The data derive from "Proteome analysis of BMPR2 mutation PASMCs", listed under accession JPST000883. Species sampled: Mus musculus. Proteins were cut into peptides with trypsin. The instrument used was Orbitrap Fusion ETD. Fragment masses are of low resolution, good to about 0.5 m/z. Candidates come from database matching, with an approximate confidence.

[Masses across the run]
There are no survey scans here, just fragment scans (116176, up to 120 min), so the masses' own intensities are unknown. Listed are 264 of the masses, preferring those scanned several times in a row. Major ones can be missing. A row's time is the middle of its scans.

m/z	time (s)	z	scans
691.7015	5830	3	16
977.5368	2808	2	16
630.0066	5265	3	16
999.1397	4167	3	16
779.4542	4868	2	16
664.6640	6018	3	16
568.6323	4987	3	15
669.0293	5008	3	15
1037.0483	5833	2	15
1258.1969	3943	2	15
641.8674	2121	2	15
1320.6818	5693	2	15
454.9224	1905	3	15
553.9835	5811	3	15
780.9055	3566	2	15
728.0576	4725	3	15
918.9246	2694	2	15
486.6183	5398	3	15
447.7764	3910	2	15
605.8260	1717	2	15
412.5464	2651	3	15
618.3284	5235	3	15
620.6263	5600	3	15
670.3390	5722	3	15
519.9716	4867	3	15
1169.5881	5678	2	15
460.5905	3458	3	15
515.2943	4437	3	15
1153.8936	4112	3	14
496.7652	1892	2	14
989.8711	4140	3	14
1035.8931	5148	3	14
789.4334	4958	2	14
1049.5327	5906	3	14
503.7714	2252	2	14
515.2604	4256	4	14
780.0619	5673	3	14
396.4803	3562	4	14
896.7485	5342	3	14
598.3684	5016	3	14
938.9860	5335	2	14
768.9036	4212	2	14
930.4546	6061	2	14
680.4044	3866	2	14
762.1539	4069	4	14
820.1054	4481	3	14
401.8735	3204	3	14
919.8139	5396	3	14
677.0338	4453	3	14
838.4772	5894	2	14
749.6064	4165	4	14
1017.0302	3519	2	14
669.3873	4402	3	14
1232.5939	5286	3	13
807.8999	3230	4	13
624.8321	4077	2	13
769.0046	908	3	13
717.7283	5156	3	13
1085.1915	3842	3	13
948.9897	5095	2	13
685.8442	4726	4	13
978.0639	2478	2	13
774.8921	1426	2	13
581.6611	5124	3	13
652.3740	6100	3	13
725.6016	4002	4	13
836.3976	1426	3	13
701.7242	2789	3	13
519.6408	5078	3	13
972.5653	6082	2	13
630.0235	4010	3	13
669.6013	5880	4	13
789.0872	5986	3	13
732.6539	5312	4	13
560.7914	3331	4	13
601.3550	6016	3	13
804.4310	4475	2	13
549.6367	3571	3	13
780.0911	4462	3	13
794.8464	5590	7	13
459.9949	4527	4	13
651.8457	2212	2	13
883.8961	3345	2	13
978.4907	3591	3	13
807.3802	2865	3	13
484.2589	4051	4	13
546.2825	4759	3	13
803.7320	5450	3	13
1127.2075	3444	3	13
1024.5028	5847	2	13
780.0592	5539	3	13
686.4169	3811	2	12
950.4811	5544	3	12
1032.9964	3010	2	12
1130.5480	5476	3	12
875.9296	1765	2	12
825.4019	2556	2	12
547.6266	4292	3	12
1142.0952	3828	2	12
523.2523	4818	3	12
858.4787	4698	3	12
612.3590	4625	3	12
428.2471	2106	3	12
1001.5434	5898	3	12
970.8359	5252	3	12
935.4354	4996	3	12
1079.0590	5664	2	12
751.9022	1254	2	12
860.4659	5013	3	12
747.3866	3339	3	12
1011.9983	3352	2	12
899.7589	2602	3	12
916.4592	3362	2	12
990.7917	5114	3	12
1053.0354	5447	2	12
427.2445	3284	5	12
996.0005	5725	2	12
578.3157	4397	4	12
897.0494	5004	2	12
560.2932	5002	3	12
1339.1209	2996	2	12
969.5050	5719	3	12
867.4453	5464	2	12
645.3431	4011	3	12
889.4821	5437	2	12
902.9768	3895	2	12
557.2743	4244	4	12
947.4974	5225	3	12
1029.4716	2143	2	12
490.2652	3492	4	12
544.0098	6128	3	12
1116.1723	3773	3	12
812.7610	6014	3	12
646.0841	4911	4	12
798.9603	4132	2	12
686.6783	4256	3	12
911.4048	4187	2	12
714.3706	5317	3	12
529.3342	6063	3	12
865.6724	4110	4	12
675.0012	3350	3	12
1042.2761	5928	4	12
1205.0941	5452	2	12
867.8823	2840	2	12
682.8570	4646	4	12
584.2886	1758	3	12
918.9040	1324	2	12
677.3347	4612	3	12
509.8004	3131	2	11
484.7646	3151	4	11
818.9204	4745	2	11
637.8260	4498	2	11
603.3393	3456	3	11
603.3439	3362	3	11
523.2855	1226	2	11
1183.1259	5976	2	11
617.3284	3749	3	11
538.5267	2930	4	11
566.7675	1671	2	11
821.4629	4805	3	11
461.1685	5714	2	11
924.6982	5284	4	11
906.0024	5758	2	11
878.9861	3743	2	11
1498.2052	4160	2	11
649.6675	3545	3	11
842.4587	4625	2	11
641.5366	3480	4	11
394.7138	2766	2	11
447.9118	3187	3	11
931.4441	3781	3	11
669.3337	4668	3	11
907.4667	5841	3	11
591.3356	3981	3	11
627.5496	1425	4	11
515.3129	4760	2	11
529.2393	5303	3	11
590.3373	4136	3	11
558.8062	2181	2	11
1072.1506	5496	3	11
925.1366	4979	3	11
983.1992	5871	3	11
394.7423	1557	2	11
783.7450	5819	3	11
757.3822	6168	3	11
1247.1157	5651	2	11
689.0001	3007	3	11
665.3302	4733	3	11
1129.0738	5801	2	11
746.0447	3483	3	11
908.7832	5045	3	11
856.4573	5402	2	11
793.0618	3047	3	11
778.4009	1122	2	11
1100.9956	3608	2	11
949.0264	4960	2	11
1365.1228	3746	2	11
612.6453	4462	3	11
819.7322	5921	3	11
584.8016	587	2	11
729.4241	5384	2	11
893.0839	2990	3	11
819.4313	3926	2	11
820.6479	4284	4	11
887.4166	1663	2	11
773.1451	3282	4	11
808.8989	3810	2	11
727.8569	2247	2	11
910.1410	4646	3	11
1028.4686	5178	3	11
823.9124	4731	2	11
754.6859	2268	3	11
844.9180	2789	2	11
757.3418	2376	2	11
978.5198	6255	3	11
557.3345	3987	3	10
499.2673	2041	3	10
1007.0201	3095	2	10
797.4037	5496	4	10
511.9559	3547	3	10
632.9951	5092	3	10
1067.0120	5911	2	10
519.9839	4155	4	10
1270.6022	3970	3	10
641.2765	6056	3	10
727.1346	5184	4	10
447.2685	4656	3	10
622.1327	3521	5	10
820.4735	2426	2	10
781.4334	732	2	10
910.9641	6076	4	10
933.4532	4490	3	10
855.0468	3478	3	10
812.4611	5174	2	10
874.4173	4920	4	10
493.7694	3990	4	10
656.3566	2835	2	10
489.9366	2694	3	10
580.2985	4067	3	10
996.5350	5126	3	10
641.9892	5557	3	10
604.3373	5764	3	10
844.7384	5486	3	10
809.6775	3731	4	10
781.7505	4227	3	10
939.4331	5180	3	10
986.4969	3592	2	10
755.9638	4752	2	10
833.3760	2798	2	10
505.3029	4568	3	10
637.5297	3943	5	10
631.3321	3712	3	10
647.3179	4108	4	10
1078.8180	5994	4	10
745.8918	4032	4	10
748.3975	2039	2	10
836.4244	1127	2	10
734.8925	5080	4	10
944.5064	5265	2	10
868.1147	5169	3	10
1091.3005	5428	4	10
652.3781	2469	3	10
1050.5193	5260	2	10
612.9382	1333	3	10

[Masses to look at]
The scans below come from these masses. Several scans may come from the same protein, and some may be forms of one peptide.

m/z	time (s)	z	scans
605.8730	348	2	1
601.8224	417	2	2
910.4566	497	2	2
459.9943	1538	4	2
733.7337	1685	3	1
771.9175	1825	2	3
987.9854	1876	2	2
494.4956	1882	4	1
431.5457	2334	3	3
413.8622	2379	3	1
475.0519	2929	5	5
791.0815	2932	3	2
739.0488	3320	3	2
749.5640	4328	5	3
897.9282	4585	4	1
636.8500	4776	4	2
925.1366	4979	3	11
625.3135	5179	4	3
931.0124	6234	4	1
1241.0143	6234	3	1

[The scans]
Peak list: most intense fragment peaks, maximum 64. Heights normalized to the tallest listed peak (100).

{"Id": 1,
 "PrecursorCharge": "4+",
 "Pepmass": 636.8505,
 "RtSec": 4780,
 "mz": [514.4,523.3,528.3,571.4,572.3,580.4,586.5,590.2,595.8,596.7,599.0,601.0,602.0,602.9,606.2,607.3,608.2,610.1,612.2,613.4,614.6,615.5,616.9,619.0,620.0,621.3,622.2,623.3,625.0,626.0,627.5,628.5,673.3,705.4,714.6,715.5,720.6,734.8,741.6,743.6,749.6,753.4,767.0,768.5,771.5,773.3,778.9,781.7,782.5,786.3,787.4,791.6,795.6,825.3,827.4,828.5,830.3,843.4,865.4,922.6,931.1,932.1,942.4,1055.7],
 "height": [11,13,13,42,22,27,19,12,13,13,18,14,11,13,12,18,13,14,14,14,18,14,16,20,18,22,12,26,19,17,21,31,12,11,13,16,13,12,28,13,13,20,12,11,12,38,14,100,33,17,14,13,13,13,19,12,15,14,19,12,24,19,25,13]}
Matches:
  TGVKDLTAVSNNAGVDNFGLGLLLR 99%
Protein: Succinyl-CoA:3-ketoacid coenzyme A transferase 1, mitochondrial (Oxct1, Q9D0K2)
Annotation: 514.4 y4 | 571.4 y5 | 601.0 b12^2+ | 714.6 b15^2+ | 715.5 b7 | 741.6 y7 | 786.3 b8 | 931.1 b19^2+

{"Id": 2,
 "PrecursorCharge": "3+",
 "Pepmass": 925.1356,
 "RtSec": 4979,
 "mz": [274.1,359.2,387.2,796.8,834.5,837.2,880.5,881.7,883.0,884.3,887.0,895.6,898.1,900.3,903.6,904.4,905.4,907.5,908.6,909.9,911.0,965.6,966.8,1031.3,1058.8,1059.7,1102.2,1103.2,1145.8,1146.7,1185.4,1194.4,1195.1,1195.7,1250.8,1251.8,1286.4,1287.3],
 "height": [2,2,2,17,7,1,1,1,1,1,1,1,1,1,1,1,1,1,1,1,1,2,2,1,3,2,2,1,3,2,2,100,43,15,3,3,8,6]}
Matches:
  AMALPSSGEGLAFFTFPNIDSPTKFK 90%
Protein: Heme oxygenase 1 (Hmox1, P14901)
Annotation: 387.2 b4 | 796.8 y22^3+ | 834.5 y23^3+ | 1058.8 y19^2+ | 1102.2 y20^2+ | 1145.8 y21^2+ | 1194.4 y22^2+ | 1250.8 y23^2+ | 1286.4 y24^2+

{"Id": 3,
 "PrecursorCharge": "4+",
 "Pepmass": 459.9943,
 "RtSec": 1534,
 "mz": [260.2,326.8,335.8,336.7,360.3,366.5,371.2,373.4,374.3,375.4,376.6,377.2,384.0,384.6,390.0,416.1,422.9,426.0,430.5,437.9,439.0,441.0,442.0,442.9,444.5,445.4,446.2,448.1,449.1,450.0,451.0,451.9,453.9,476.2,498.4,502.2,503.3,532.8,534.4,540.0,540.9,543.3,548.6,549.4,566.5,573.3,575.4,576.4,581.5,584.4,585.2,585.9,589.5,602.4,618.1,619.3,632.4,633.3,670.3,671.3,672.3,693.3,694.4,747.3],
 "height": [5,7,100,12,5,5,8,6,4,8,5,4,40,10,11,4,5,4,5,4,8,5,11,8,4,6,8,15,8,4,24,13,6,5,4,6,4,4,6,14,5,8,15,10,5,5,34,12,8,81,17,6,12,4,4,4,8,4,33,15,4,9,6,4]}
Matches:
  QRPASLVQDTAPAETPR 99%
Protein: Heme oxygenase 1 (Hmox1, P14901)
Annotation: 335.8 y6^2+ | 373.4 y3 | 502.2 y4 | 543.3 y10^2+ | 573.3 y5 | 575.4 b11-H2O^2+ | 584.4 b11^2+ | 670.3 y6 | 671.3 y6 13C | 693.3 y13^2+

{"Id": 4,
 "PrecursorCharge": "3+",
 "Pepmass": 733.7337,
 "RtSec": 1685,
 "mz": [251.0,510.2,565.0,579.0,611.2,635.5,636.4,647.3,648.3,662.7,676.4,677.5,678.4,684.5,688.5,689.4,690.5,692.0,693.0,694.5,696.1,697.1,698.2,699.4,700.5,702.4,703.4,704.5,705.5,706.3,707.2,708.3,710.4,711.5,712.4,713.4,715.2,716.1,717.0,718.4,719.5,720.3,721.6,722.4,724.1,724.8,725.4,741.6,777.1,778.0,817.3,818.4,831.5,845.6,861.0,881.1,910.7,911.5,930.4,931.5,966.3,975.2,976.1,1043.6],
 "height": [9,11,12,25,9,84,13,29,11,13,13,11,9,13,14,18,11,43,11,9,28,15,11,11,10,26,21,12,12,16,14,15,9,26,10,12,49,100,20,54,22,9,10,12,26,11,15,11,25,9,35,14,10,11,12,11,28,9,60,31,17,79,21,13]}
Matches:
  LHEVGRTHPELLVAHAYTR 99%
Protein: Heme oxygenase 1 (Hmox1, P14901)
Annotation: 251.0 b2 | 510.2 y4 | 579.0 b10^2+ | 635.5 y11^2+ or b11^2+ | 647.3 y5 | 648.3 y5 13C | 692.0 b12^2+ | 718.4 y6 | 719.5 y6 13C | 741.6 b13^2+ | 777.1 b14^2+ | 817.3 y7 | 818.4 y7 13C | 845.6 b15^2+ | 861.0 y15^2+ | 881.1 b16^2+ | 910.7 y16^2+ | 930.4 y8 or b8 | 975.2 y17^2+ | 1043.6 y9 or y18^2+

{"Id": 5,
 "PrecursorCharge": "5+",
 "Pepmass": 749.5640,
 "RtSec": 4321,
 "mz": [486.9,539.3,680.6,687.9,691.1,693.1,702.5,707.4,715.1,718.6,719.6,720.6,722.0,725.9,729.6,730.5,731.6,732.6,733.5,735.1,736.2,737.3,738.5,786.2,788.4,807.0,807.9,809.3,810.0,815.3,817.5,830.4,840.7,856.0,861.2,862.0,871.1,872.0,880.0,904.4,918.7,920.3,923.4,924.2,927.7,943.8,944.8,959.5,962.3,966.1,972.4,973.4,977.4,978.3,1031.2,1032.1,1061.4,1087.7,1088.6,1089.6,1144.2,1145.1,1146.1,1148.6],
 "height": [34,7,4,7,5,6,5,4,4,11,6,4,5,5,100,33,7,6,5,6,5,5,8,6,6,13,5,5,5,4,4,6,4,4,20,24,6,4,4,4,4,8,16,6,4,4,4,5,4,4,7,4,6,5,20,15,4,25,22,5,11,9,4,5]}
Matches:
  AALEQDMAFWYGPHWQEIIPC[Carbamidomethyl]TPATQHYVKR 90%
Protein: Heme oxygenase 1 (Hmox1, P14901)
Annotation: 702.5 y5 | 729.6 y12^2+ | 807.0 y20^3+ | 861.2 y21^3+ | 923.4 y22^3+ | 959.5 b9-H2O | 977.4 b9 | 1031.2 b17^2+ | 1087.7 b18^2+ | 1144.2 b19^2+

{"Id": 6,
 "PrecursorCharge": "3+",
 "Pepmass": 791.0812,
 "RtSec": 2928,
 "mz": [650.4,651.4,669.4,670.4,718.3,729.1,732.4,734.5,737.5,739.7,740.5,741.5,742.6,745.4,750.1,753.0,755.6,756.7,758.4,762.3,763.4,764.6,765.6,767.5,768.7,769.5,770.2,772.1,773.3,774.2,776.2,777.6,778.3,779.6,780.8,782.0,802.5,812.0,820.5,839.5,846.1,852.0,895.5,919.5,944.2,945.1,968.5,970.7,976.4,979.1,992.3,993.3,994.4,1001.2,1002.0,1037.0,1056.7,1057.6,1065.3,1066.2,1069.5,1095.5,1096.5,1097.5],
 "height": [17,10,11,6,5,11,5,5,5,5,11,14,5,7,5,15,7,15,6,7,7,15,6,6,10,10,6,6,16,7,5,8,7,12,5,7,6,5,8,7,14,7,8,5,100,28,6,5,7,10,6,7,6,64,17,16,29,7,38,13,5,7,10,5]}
Matches:
  NKQNPVYAPLYFPEELHRR 99%
Protein: Heme oxygenase 1 (Hmox1, P14901)
Annotation: 729.1 y11^2+ | 764.6 y12^2+ | 839.5 y6 | 846.1 y13^2+ | 944.2 y15^2+ | 1001.2 y16^2+ | 1065.3 y17^2+

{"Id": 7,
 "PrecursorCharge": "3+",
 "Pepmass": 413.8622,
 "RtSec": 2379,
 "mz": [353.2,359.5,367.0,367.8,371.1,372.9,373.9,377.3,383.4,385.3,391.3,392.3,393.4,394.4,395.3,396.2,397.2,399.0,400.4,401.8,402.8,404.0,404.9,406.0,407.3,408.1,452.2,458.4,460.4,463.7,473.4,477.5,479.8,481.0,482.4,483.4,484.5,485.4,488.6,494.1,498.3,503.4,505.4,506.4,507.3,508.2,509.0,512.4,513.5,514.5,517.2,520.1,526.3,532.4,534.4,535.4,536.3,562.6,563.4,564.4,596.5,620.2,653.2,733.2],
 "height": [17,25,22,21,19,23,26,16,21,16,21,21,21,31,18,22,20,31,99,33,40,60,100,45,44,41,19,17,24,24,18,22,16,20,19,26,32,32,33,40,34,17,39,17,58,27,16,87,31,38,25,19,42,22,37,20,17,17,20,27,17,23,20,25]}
Matches:
  GMGGAMDLVSSSK 98%
Protein: Succinyl-CoA:3-ketoacid coenzyme A transferase 1, mitochondrial (Oxct1, Q9D0K2)
Annotation: 460.4 b10^2+ or y9-H2O^2+ | 507.3 y5 | 508.2 y5 13C | 526.3 y11^2+ | 620.2 b7 or y6 | 733.2 b8

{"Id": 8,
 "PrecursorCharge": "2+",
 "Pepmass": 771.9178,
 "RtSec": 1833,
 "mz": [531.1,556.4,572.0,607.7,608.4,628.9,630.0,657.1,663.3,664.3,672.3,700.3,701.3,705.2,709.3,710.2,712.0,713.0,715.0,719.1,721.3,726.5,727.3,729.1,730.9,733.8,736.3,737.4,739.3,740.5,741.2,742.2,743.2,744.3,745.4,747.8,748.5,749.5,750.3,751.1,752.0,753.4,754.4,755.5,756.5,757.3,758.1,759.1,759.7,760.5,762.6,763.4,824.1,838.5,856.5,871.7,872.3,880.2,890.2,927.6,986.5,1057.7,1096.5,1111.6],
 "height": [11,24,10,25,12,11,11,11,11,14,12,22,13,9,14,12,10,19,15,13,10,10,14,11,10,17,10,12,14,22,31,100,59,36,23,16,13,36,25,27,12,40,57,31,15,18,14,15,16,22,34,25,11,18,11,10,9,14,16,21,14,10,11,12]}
Matches:
  TEVVKNNLNPTWK 99%
Protein: Copine-1 (Cpne1, Q8C166)
Annotation: 531.1 y4 | 762.6 precursor-H2O^2+ | 872.3 y7 | 986.5 y8

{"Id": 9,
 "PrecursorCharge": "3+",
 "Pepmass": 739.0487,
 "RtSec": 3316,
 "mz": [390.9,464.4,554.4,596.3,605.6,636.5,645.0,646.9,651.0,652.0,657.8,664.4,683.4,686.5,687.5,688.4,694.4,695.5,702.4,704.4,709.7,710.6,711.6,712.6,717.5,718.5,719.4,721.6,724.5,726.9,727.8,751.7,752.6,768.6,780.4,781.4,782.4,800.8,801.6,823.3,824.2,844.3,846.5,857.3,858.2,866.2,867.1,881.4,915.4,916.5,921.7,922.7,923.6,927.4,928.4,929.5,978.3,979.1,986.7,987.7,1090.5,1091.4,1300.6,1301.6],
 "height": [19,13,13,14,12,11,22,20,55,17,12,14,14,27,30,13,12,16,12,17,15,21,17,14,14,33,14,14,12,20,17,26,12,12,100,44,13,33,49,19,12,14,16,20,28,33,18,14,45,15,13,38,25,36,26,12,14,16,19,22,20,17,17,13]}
Against scan 6, the neutral mass is about 156.10 Da lighter. Moved by the same mass, divided by the ion's charge: scan 6's y6 to 683.4 (y5 here), y11^2+ to 651.0 (y10^2+ here), y12^2+ to 686.5 (y11^2+ here), y15^2+ to 866.2 (y14^2+ here), y16^2+ to 922.7 (y15^2+ here).
Matches:
  NKQNPVYAPLYFPEELHR 99%
Protein: Heme oxygenase 1 (Hmox1, P14901)
Annotation: 464.4 y7^2+ | 554.4 y4 or b10-H2O^2+ | 645.0 b11^2+ | 651.0 y10^2+ | 664.4 b6-NH3 | 683.4 y5 | 686.5 y11^2+ | 718.5 b12^2+ | 780.4 y6 | 781.4 y6 13C | 844.3 b7 | 866.2 y14^2+ | 915.4 b8 | 916.5 b8 13C | 922.7 y15^2+ | 927.4 y7 | 928.4 y7 13C | 1090.5 y8 | 1091.4 y8 13C | 1300.6 y10 | 1301.6 y10 13C

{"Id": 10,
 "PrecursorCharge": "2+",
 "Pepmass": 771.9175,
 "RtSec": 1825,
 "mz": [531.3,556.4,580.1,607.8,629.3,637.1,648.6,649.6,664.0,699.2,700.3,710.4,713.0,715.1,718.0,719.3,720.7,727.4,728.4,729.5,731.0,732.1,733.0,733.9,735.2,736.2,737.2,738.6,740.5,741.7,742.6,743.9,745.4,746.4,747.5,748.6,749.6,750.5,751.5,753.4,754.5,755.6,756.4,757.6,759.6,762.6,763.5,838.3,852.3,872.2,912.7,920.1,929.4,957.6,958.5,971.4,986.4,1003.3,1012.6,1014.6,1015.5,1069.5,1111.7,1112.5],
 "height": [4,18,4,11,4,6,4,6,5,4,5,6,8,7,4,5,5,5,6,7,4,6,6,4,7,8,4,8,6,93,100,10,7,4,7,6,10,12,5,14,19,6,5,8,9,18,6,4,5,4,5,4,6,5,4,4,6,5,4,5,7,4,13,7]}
Matches:
  TEVVKNNLNPTWK 90%
Protein: Copine-1 (Cpne1, Q8C166)
Annotation: 531.3 y4 | 607.8 y10^2+ | 986.4 y8 | 1012.6 b9

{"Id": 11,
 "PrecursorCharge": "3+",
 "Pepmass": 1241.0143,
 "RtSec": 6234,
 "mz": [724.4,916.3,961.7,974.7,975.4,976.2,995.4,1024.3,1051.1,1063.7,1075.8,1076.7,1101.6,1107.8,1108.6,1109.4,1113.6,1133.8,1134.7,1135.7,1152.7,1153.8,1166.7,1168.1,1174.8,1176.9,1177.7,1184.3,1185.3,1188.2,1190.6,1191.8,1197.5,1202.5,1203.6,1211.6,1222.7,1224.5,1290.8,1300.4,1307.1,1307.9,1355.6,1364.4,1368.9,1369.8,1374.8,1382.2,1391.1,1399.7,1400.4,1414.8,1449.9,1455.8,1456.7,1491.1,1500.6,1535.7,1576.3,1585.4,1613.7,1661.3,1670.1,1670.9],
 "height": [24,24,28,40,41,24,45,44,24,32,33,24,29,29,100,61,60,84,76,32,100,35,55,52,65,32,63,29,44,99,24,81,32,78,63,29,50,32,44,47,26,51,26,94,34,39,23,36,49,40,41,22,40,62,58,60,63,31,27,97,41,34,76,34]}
Matches:
  GKPQISTSSSQTPLLQWVLTLSFLLATVAVGIYAM 90%
Protein: Heme oxygenase 1 (Hmox1, P14901)
Annotation: 724.4 y7 | 995.4 y10 | 1101.6 b11 | 1108.6 y11 | 1109.4 y11 13C | 1133.8 b21^2+ | 1202.5 b12 | 1203.6 b12 13C | 1307.1 b24^2+ | 1368.9 y13 | 1399.7 b26^2+ | 1449.9 b27^2+ | 1455.8 y14 | 1456.7 y14 13C

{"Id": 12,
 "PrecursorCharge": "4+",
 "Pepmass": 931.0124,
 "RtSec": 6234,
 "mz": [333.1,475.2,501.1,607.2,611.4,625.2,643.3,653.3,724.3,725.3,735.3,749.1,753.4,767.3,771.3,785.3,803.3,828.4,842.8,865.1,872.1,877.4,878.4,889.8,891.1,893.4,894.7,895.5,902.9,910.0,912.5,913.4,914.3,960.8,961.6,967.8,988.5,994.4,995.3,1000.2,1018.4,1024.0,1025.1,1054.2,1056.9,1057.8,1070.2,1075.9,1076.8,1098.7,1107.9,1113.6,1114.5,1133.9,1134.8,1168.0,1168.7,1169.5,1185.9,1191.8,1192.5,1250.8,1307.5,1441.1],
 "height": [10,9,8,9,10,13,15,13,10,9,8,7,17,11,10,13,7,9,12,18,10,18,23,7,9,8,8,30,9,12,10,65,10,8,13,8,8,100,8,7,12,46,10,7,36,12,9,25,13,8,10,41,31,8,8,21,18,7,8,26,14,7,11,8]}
Same neutral mass as scan 11, at another charge and at about the same time. Shared peaks include that scan's b21^2+, b24^2+ and y7.
Matches:
  GKPQISTSSSQTPLLQWVLTLSFLLATVAVGIYAM 60%
  something else 40%
Protein: Heme oxygenase 1 (Hmox1, P14901), if the peptide is right
Annotation: 611.4 b6 | 653.3 y6 | 724.3 y7 | 1133.9 b21^2+ | 1250.8 b23^2+ | 1307.5 b24^2+

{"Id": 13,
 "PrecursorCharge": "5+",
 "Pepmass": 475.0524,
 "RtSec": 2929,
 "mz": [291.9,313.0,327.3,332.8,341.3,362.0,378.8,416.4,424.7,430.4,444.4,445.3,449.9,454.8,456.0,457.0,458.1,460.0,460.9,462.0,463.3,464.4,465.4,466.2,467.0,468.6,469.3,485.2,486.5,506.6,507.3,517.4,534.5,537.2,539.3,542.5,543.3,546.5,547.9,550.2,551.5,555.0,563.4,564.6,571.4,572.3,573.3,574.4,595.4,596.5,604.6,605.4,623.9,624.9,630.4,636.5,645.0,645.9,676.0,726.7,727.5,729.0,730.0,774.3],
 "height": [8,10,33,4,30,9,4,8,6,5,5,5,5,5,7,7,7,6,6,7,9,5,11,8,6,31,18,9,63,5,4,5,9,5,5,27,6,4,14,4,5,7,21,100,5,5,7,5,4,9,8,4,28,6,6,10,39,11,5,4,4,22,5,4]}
Compared with scan 9, this peptide measures about 156.10 Da heavier. Shared peaks include that scan's b11^2+. Moved by the same mass, divided by the ion's charge: that scan's y7^2+ to 542.5 (y8^2+ here), y10^2+ to 729.0 (y11^2+ here).
Matches:
  NKQNPVYAPLYFPEELHRR 99%
Protein: Heme oxygenase 1 (Hmox1, P14901)
Annotation: 291.9 b5^2+ | 341.3 b6^2+ | 416.4 y9^3+ | 468.6 y7^2+ or y3 | 485.2 b4 | 486.5 y11^3+ | 542.5 y8^2+ | 563.4 b10^2+ or y4-H2O | 564.6 y13^3+ | 623.9 y9^2+ | 645.0 b11^2+ | 729.0 y11^2+

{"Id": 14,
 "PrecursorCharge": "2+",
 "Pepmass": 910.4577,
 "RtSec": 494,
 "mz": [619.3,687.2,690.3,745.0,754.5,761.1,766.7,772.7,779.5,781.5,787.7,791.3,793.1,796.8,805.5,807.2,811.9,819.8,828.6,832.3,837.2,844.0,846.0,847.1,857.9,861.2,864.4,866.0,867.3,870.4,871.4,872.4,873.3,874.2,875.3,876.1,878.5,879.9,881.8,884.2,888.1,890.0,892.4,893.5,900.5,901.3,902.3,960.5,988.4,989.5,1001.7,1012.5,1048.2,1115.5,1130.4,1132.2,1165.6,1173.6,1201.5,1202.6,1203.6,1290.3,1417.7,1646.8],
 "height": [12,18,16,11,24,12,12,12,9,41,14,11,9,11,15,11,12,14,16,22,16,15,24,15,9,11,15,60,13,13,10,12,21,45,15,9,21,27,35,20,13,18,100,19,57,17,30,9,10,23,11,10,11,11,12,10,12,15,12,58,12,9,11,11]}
Matches:
  [Acetyl]-SESGSKSSQPLASKQEK 99%
Protein: High mobility group protein HMG-I/HMG-Y (Hmga1, P17095)
Annotation: 619.3 y5 | 687.2 b7-H2O | 690.3 y6 | 781.5 y15^2+ | 846.0 y16^2+ | 900.5 y8 | 1115.5 y10 | 1130.4 b11 | 1201.5 b12 | 1202.6 y11 | 1203.6 y11 13C | 1417.7 y13

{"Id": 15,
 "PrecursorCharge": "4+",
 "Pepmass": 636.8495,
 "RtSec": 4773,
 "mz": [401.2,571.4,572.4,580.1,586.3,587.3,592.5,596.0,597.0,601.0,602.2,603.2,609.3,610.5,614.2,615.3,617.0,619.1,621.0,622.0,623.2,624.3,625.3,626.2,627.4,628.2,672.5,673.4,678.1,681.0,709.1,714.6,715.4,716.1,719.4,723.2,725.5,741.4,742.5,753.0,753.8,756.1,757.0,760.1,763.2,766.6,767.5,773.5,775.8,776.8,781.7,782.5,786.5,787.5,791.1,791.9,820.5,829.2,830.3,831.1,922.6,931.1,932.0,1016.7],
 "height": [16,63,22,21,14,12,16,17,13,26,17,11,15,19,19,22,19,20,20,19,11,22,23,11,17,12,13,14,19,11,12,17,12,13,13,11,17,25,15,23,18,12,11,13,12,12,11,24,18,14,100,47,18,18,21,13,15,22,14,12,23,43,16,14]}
Same precursor as scan 1 and at about the same time. Shared peaks include scan 1's b8, b12^2+, b15^2+, b19^2+, y5 and y7.
Matches:
  TGVKDLTAVSNNAGVDNFGLGLLLR 99%
Protein: Succinyl-CoA:3-ketoacid coenzyme A transferase 1, mitochondrial (Oxct1, Q9D0K2)
Annotation: 401.2 y3 | 571.4 y5 | 572.4 y5 13C | 601.0 b12^2+ | 614.2 b6 | 714.6 b15^2+ | 741.4 y7 | 742.5 y7 13C | 786.5 b8 | 829.2 b17^2+ | 931.1 b19^2+

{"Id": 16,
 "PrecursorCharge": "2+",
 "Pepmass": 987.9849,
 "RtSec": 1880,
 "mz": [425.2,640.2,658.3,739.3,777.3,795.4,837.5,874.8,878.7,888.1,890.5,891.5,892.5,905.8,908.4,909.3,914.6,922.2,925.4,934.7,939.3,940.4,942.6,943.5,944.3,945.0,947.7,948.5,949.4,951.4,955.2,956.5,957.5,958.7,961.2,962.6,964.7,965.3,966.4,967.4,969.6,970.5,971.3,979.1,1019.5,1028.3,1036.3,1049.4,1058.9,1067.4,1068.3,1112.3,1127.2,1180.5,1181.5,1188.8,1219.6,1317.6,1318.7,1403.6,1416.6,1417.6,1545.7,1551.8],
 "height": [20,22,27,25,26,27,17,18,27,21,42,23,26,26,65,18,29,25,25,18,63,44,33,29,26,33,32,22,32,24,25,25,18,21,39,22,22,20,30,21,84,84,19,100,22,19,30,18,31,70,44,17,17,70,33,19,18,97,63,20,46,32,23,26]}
Matches:
  EATKEVHIQAENAEFMK 99%
Protein: Heme oxygenase 1 (Hmox1, P14901)
Annotation: 425.2 y3 | 640.2 b6-H2O | 658.3 b6 | 739.3 y6 | 777.3 b7-H2O | 795.4 b7 | 837.5 y14^2+ | 888.1 y15^2+ | 908.4 b8 | 909.3 b8 13C | 939.3 y8 | 940.4 y8 13C | 979.1 precursor-H2O^2+ | 1036.3 b9 | 1049.4 y9-H2O | 1067.4 y9 | 1068.3 y9 13C | 1180.5 y10 | 1181.5 y10 13C | 1219.6 b11-NH3 | 1317.6 y11 | 1318.7 y11 13C | 1403.6 b13-H2O | 1416.6 y12 | 1417.6 y12 13C | 1545.7 y13

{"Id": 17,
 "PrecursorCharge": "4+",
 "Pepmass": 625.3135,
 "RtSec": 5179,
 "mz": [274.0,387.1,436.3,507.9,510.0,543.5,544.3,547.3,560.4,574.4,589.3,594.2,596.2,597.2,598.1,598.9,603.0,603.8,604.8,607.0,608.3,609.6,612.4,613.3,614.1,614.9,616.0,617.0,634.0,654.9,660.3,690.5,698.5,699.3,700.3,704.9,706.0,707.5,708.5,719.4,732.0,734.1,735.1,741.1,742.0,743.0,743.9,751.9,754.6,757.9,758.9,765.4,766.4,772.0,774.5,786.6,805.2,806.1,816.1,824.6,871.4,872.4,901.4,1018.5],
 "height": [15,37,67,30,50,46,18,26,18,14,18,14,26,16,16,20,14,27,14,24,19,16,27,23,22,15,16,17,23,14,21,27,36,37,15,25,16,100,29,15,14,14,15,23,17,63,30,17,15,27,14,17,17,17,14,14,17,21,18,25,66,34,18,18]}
Matches:
  AMALPSSGEGLAFFTFPNIDSPTK 99%
Protein: Heme oxygenase 1 (Hmox1, P14901)
Annotation: 274.0 b3 | 387.1 b4 | 436.3 y8^2+ | 507.9 b11^2+ | 510.0 y9^2+ | 543.5 b12^2+ | 547.3 y5 | 617.0 b13^2+ | 634.0 y11^2+ | 660.3 y6 | 690.5 b14^2+ | 707.5 y12^2+ | 741.1 b15^2+ | 743.0 y13^2+ | 774.5 y7 | 871.4 y8 | 872.4 y8 13C | 901.4 b10 | 1018.5 y9

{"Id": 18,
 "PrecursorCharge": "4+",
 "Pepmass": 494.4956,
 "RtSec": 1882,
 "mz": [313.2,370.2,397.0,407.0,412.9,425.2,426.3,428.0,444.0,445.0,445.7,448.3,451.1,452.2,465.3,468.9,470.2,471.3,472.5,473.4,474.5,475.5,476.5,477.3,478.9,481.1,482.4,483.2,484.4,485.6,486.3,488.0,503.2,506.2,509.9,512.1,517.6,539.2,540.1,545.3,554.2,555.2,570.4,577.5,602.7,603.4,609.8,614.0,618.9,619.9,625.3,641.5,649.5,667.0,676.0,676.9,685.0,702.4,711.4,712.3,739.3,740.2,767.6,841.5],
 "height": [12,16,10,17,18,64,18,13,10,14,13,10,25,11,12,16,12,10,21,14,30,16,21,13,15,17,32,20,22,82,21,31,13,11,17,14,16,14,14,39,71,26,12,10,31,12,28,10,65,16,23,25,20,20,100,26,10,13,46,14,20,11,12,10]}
Matches:
  EATKEVHIQAENAEFMK 90%
Protein: Heme oxygenase 1 (Hmox1, P14901)
Annotation: 425.2 y3 | 426.3 y3 13C | 470.2 y8^2+ | 545.3 b10-H2O^2+ | 554.2 y4 | 555.2 y4 13C | 618.9 b11^2+ | 625.3 y5 | 676.0 b12^2+ | 711.4 b13^2+ | 739.3 y6 | 740.2 y6 13C

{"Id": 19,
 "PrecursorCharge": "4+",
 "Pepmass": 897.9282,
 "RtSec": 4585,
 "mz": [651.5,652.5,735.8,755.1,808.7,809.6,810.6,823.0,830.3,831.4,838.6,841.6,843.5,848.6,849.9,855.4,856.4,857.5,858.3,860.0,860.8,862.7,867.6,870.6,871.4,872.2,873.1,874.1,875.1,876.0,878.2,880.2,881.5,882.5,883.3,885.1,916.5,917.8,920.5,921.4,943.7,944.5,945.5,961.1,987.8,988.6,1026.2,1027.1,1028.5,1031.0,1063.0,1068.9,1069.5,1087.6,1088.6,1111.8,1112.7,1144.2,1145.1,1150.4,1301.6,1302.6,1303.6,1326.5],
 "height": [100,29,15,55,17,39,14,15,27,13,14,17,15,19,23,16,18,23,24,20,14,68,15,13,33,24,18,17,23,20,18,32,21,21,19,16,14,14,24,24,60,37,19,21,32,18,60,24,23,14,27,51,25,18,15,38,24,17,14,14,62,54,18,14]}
Matches:
  AALEQDMAFWYGPHWQEIIPC[Carbamidomethyl]TPATQHYVK as its M+1 isotope 80%
  something else 20%
Protein: Heme oxygenase 1 (Hmox1, P14901), if the peptide is right
Annotation: 651.5 y11^2+ | 755.1 y19^3+ | 809.6 b14^2+ | 830.3 b8 | 831.4 b8 13C | 871.4 y21^3+ | 943.7 y8 | 944.5 y8 13C | 987.8 y24^3+ | 1031.0 b17^2+ | 1068.9 y26^3+ | 1087.6 b18^2+ | 1111.8 y27^3+ | 1144.2 b19^2+ | 1301.6 y11 | 1302.6 y11 13C | 1326.5 b11

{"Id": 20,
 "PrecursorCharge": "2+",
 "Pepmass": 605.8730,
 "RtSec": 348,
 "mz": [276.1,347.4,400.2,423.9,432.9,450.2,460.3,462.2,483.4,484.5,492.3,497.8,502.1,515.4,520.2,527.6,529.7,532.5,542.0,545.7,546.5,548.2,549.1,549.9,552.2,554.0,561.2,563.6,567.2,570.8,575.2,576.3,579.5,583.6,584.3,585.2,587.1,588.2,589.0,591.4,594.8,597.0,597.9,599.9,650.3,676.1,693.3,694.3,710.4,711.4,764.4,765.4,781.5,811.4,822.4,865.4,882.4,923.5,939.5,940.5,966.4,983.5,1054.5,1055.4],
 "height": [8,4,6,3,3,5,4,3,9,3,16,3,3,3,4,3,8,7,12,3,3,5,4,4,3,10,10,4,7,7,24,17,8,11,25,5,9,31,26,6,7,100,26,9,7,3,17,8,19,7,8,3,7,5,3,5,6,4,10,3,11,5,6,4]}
Matches:
  KVTTAPGRKPR 99%
Protein: High mobility group protein HMG-I/HMG-Y (Hmga1, P17095)
Annotation: 400.2 y3 | 483.4 y9-H2O^2+ or b5-H2O | 492.3 y9^2+ | 542.0 y10^2+ | 597.0 precursor-H2O^2+ | 693.3 y6-NH3 | 694.3 y6-NH3 13C | 710.4 y6 | 711.4 y6 13C | 764.4 y7-NH3 | 765.4 y7-NH3 13C | 781.5 y7 | 811.4 b8 | 865.4 y8-NH3 | 882.4 y8 | 939.5 b9 | 940.5 b9 13C | 966.4 y9-NH3 | 983.5 y9

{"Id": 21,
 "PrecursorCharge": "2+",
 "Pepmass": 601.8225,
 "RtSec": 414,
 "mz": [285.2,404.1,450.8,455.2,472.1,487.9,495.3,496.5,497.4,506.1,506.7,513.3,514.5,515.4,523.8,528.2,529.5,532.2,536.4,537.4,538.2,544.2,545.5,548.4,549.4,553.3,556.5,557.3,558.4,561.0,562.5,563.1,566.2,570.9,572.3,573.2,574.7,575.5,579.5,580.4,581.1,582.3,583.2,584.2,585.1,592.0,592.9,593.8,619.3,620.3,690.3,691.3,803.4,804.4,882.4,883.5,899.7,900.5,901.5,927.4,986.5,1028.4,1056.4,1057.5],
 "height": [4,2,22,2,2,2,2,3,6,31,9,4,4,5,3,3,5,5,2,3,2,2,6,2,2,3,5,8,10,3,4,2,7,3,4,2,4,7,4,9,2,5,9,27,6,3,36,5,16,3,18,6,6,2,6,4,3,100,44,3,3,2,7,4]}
Relative to scan 14, this peptide measures about 617.27 Da lighter. Shared peaks include that scan's y5, y6 and y8. Moved by the same mass: scan 14's b11 to 513.3 (b5 here), b12 to 584.2 (b6 here).
Matches:
  SSQPLASKQEK 99%
Protein: High mobility group protein HMG-I/HMG-Y (Hmga1, P17095)
Annotation: 404.1 y3 | 450.8 y8^2+ | 495.3 b5-H2O | 513.3 b5 | 532.2 y4 | 558.4 y10^2+ | 566.2 b6-H2O | 584.2 b6 | 585.1 b6 13C | 592.9 precursor-H2O^2+ | 619.3 y5 | 620.3 y5 13C | 690.3 y6 | 691.3 y6 13C | 803.4 y7 | 804.4 y7 13C | 882.4 y8-H2O | 900.5 y8 | 901.5 y8 13C | 927.4 b9 | 1056.4 b10 | 1057.5 b10 13C

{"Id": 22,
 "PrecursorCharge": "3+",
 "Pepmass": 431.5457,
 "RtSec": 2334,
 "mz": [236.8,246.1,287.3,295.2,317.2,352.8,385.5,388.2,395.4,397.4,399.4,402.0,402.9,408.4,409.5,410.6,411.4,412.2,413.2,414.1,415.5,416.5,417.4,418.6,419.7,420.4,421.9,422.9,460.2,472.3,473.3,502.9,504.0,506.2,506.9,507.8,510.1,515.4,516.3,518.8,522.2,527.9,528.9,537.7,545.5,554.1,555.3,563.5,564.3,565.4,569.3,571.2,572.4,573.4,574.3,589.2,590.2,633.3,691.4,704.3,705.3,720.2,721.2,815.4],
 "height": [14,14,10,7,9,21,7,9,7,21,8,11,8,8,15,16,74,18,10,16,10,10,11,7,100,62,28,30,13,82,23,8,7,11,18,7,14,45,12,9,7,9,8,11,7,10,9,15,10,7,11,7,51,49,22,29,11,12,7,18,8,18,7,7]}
Matches:
  MNTLEMTPEVK 99%
Protein: Heme oxygenase 1 (Hmox1, P14901)
Annotation: 236.8 y4^2+ | 246.1 y2 | 287.3 y5^2+ | 295.2 b5^2+ | 352.8 y6^2+ | 411.4 b7^2+ | 417.4 y7^2+ | 460.2 b4 | 472.3 y4 | 473.3 y4 13C | 515.4 b9-H2O^2+ or y9-H2O^2+ | 571.2 b5-H2O | 572.4 y10-H2O^2+ | 589.2 b5 | 590.2 b5 13C | 704.3 y6 | 705.3 y6 13C | 720.2 b6 | 721.2 b6 13C | 815.4 y7-H2O

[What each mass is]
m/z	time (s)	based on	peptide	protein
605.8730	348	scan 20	KVTTAPGRKPR	Hmga1
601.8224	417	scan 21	SSQPLASKQEK	Hmga1
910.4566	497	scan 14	[Acetyl]-SESGSKSSQPLASKQEK	Hmga1
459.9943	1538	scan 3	QRPASLVQDTAPAETPR	Hmox1
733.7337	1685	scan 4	LHEVGRTHPELLVAHAYTR	Hmox1
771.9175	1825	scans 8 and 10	TEVVKNNLNPTWK	Cpne1
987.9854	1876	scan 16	EATKEVHIQAENAEFMK	Hmox1
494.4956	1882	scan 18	EATKEVHIQAENAEFMK	Hmox1
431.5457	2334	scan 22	MNTLEMTPEVK	Hmox1
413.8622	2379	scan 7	GMGGAMDLVSSSK	Oxct1
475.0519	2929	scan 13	NKQNPVYAPLYFPEELHRR	Hmox1
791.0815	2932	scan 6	NKQNPVYAPLYFPEELHRR	Hmox1
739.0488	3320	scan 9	NKQNPVYAPLYFPEELHR	Hmox1
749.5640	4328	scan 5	AALEQDMAFWYGPHWQEIIPC[Carbamidomethyl]TPATQHYVKR	Hmox1
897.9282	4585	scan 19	AALEQDMAFWYGPHWQEIIPC[Carbamidomethyl]TPATQHYVK as its M+1 isotope (uncertain)	Hmox1, if the peptide is right
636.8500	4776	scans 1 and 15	TGVKDLTAVSNNAGVDNFGLGLLLR	Oxct1
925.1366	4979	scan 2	AMALPSSGEGLAFFTFPNIDSPTKFK	Hmox1
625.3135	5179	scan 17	AMALPSSGEGLAFFTFPNIDSPTK	Hmox1
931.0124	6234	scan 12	GKPQISTSSSQTPLLQWVLTLSFLLATVAVGIYAM (uncertain)	Hmox1, if the peptide is right
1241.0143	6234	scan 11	GKPQISTSSSQTPLLQWVLTLSFLLATVAVGIYAM	Hmox1

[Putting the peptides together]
- Scans 1, 7 and 15: 2 peptides of Succinyl-CoA:3-ketoacid coenzyme A transferase 1, mitochondrial (Oxct1, Q9D0K2). These scans cover residues 80-104 and 422-434 of its 520 residues.
- Scans 2, 3, 4, 5, 6, 9, 11, 13, 16, 17, 18 and 22: 10 peptides of Heme oxygenase 1 (Hmox1, P14901). These scans cover residues 19-35, 68-136, 154-179, 186-196 and 238-289 of its 289 residues. Scans 12 and 19 may belong here too.
- Scans 14, 20 and 21: 3 peptides of High mobility group protein HMG-I/HMG-Y (Hmga1, P17095). These scans cover residues 2-18 and 74-84 of its 107 residues.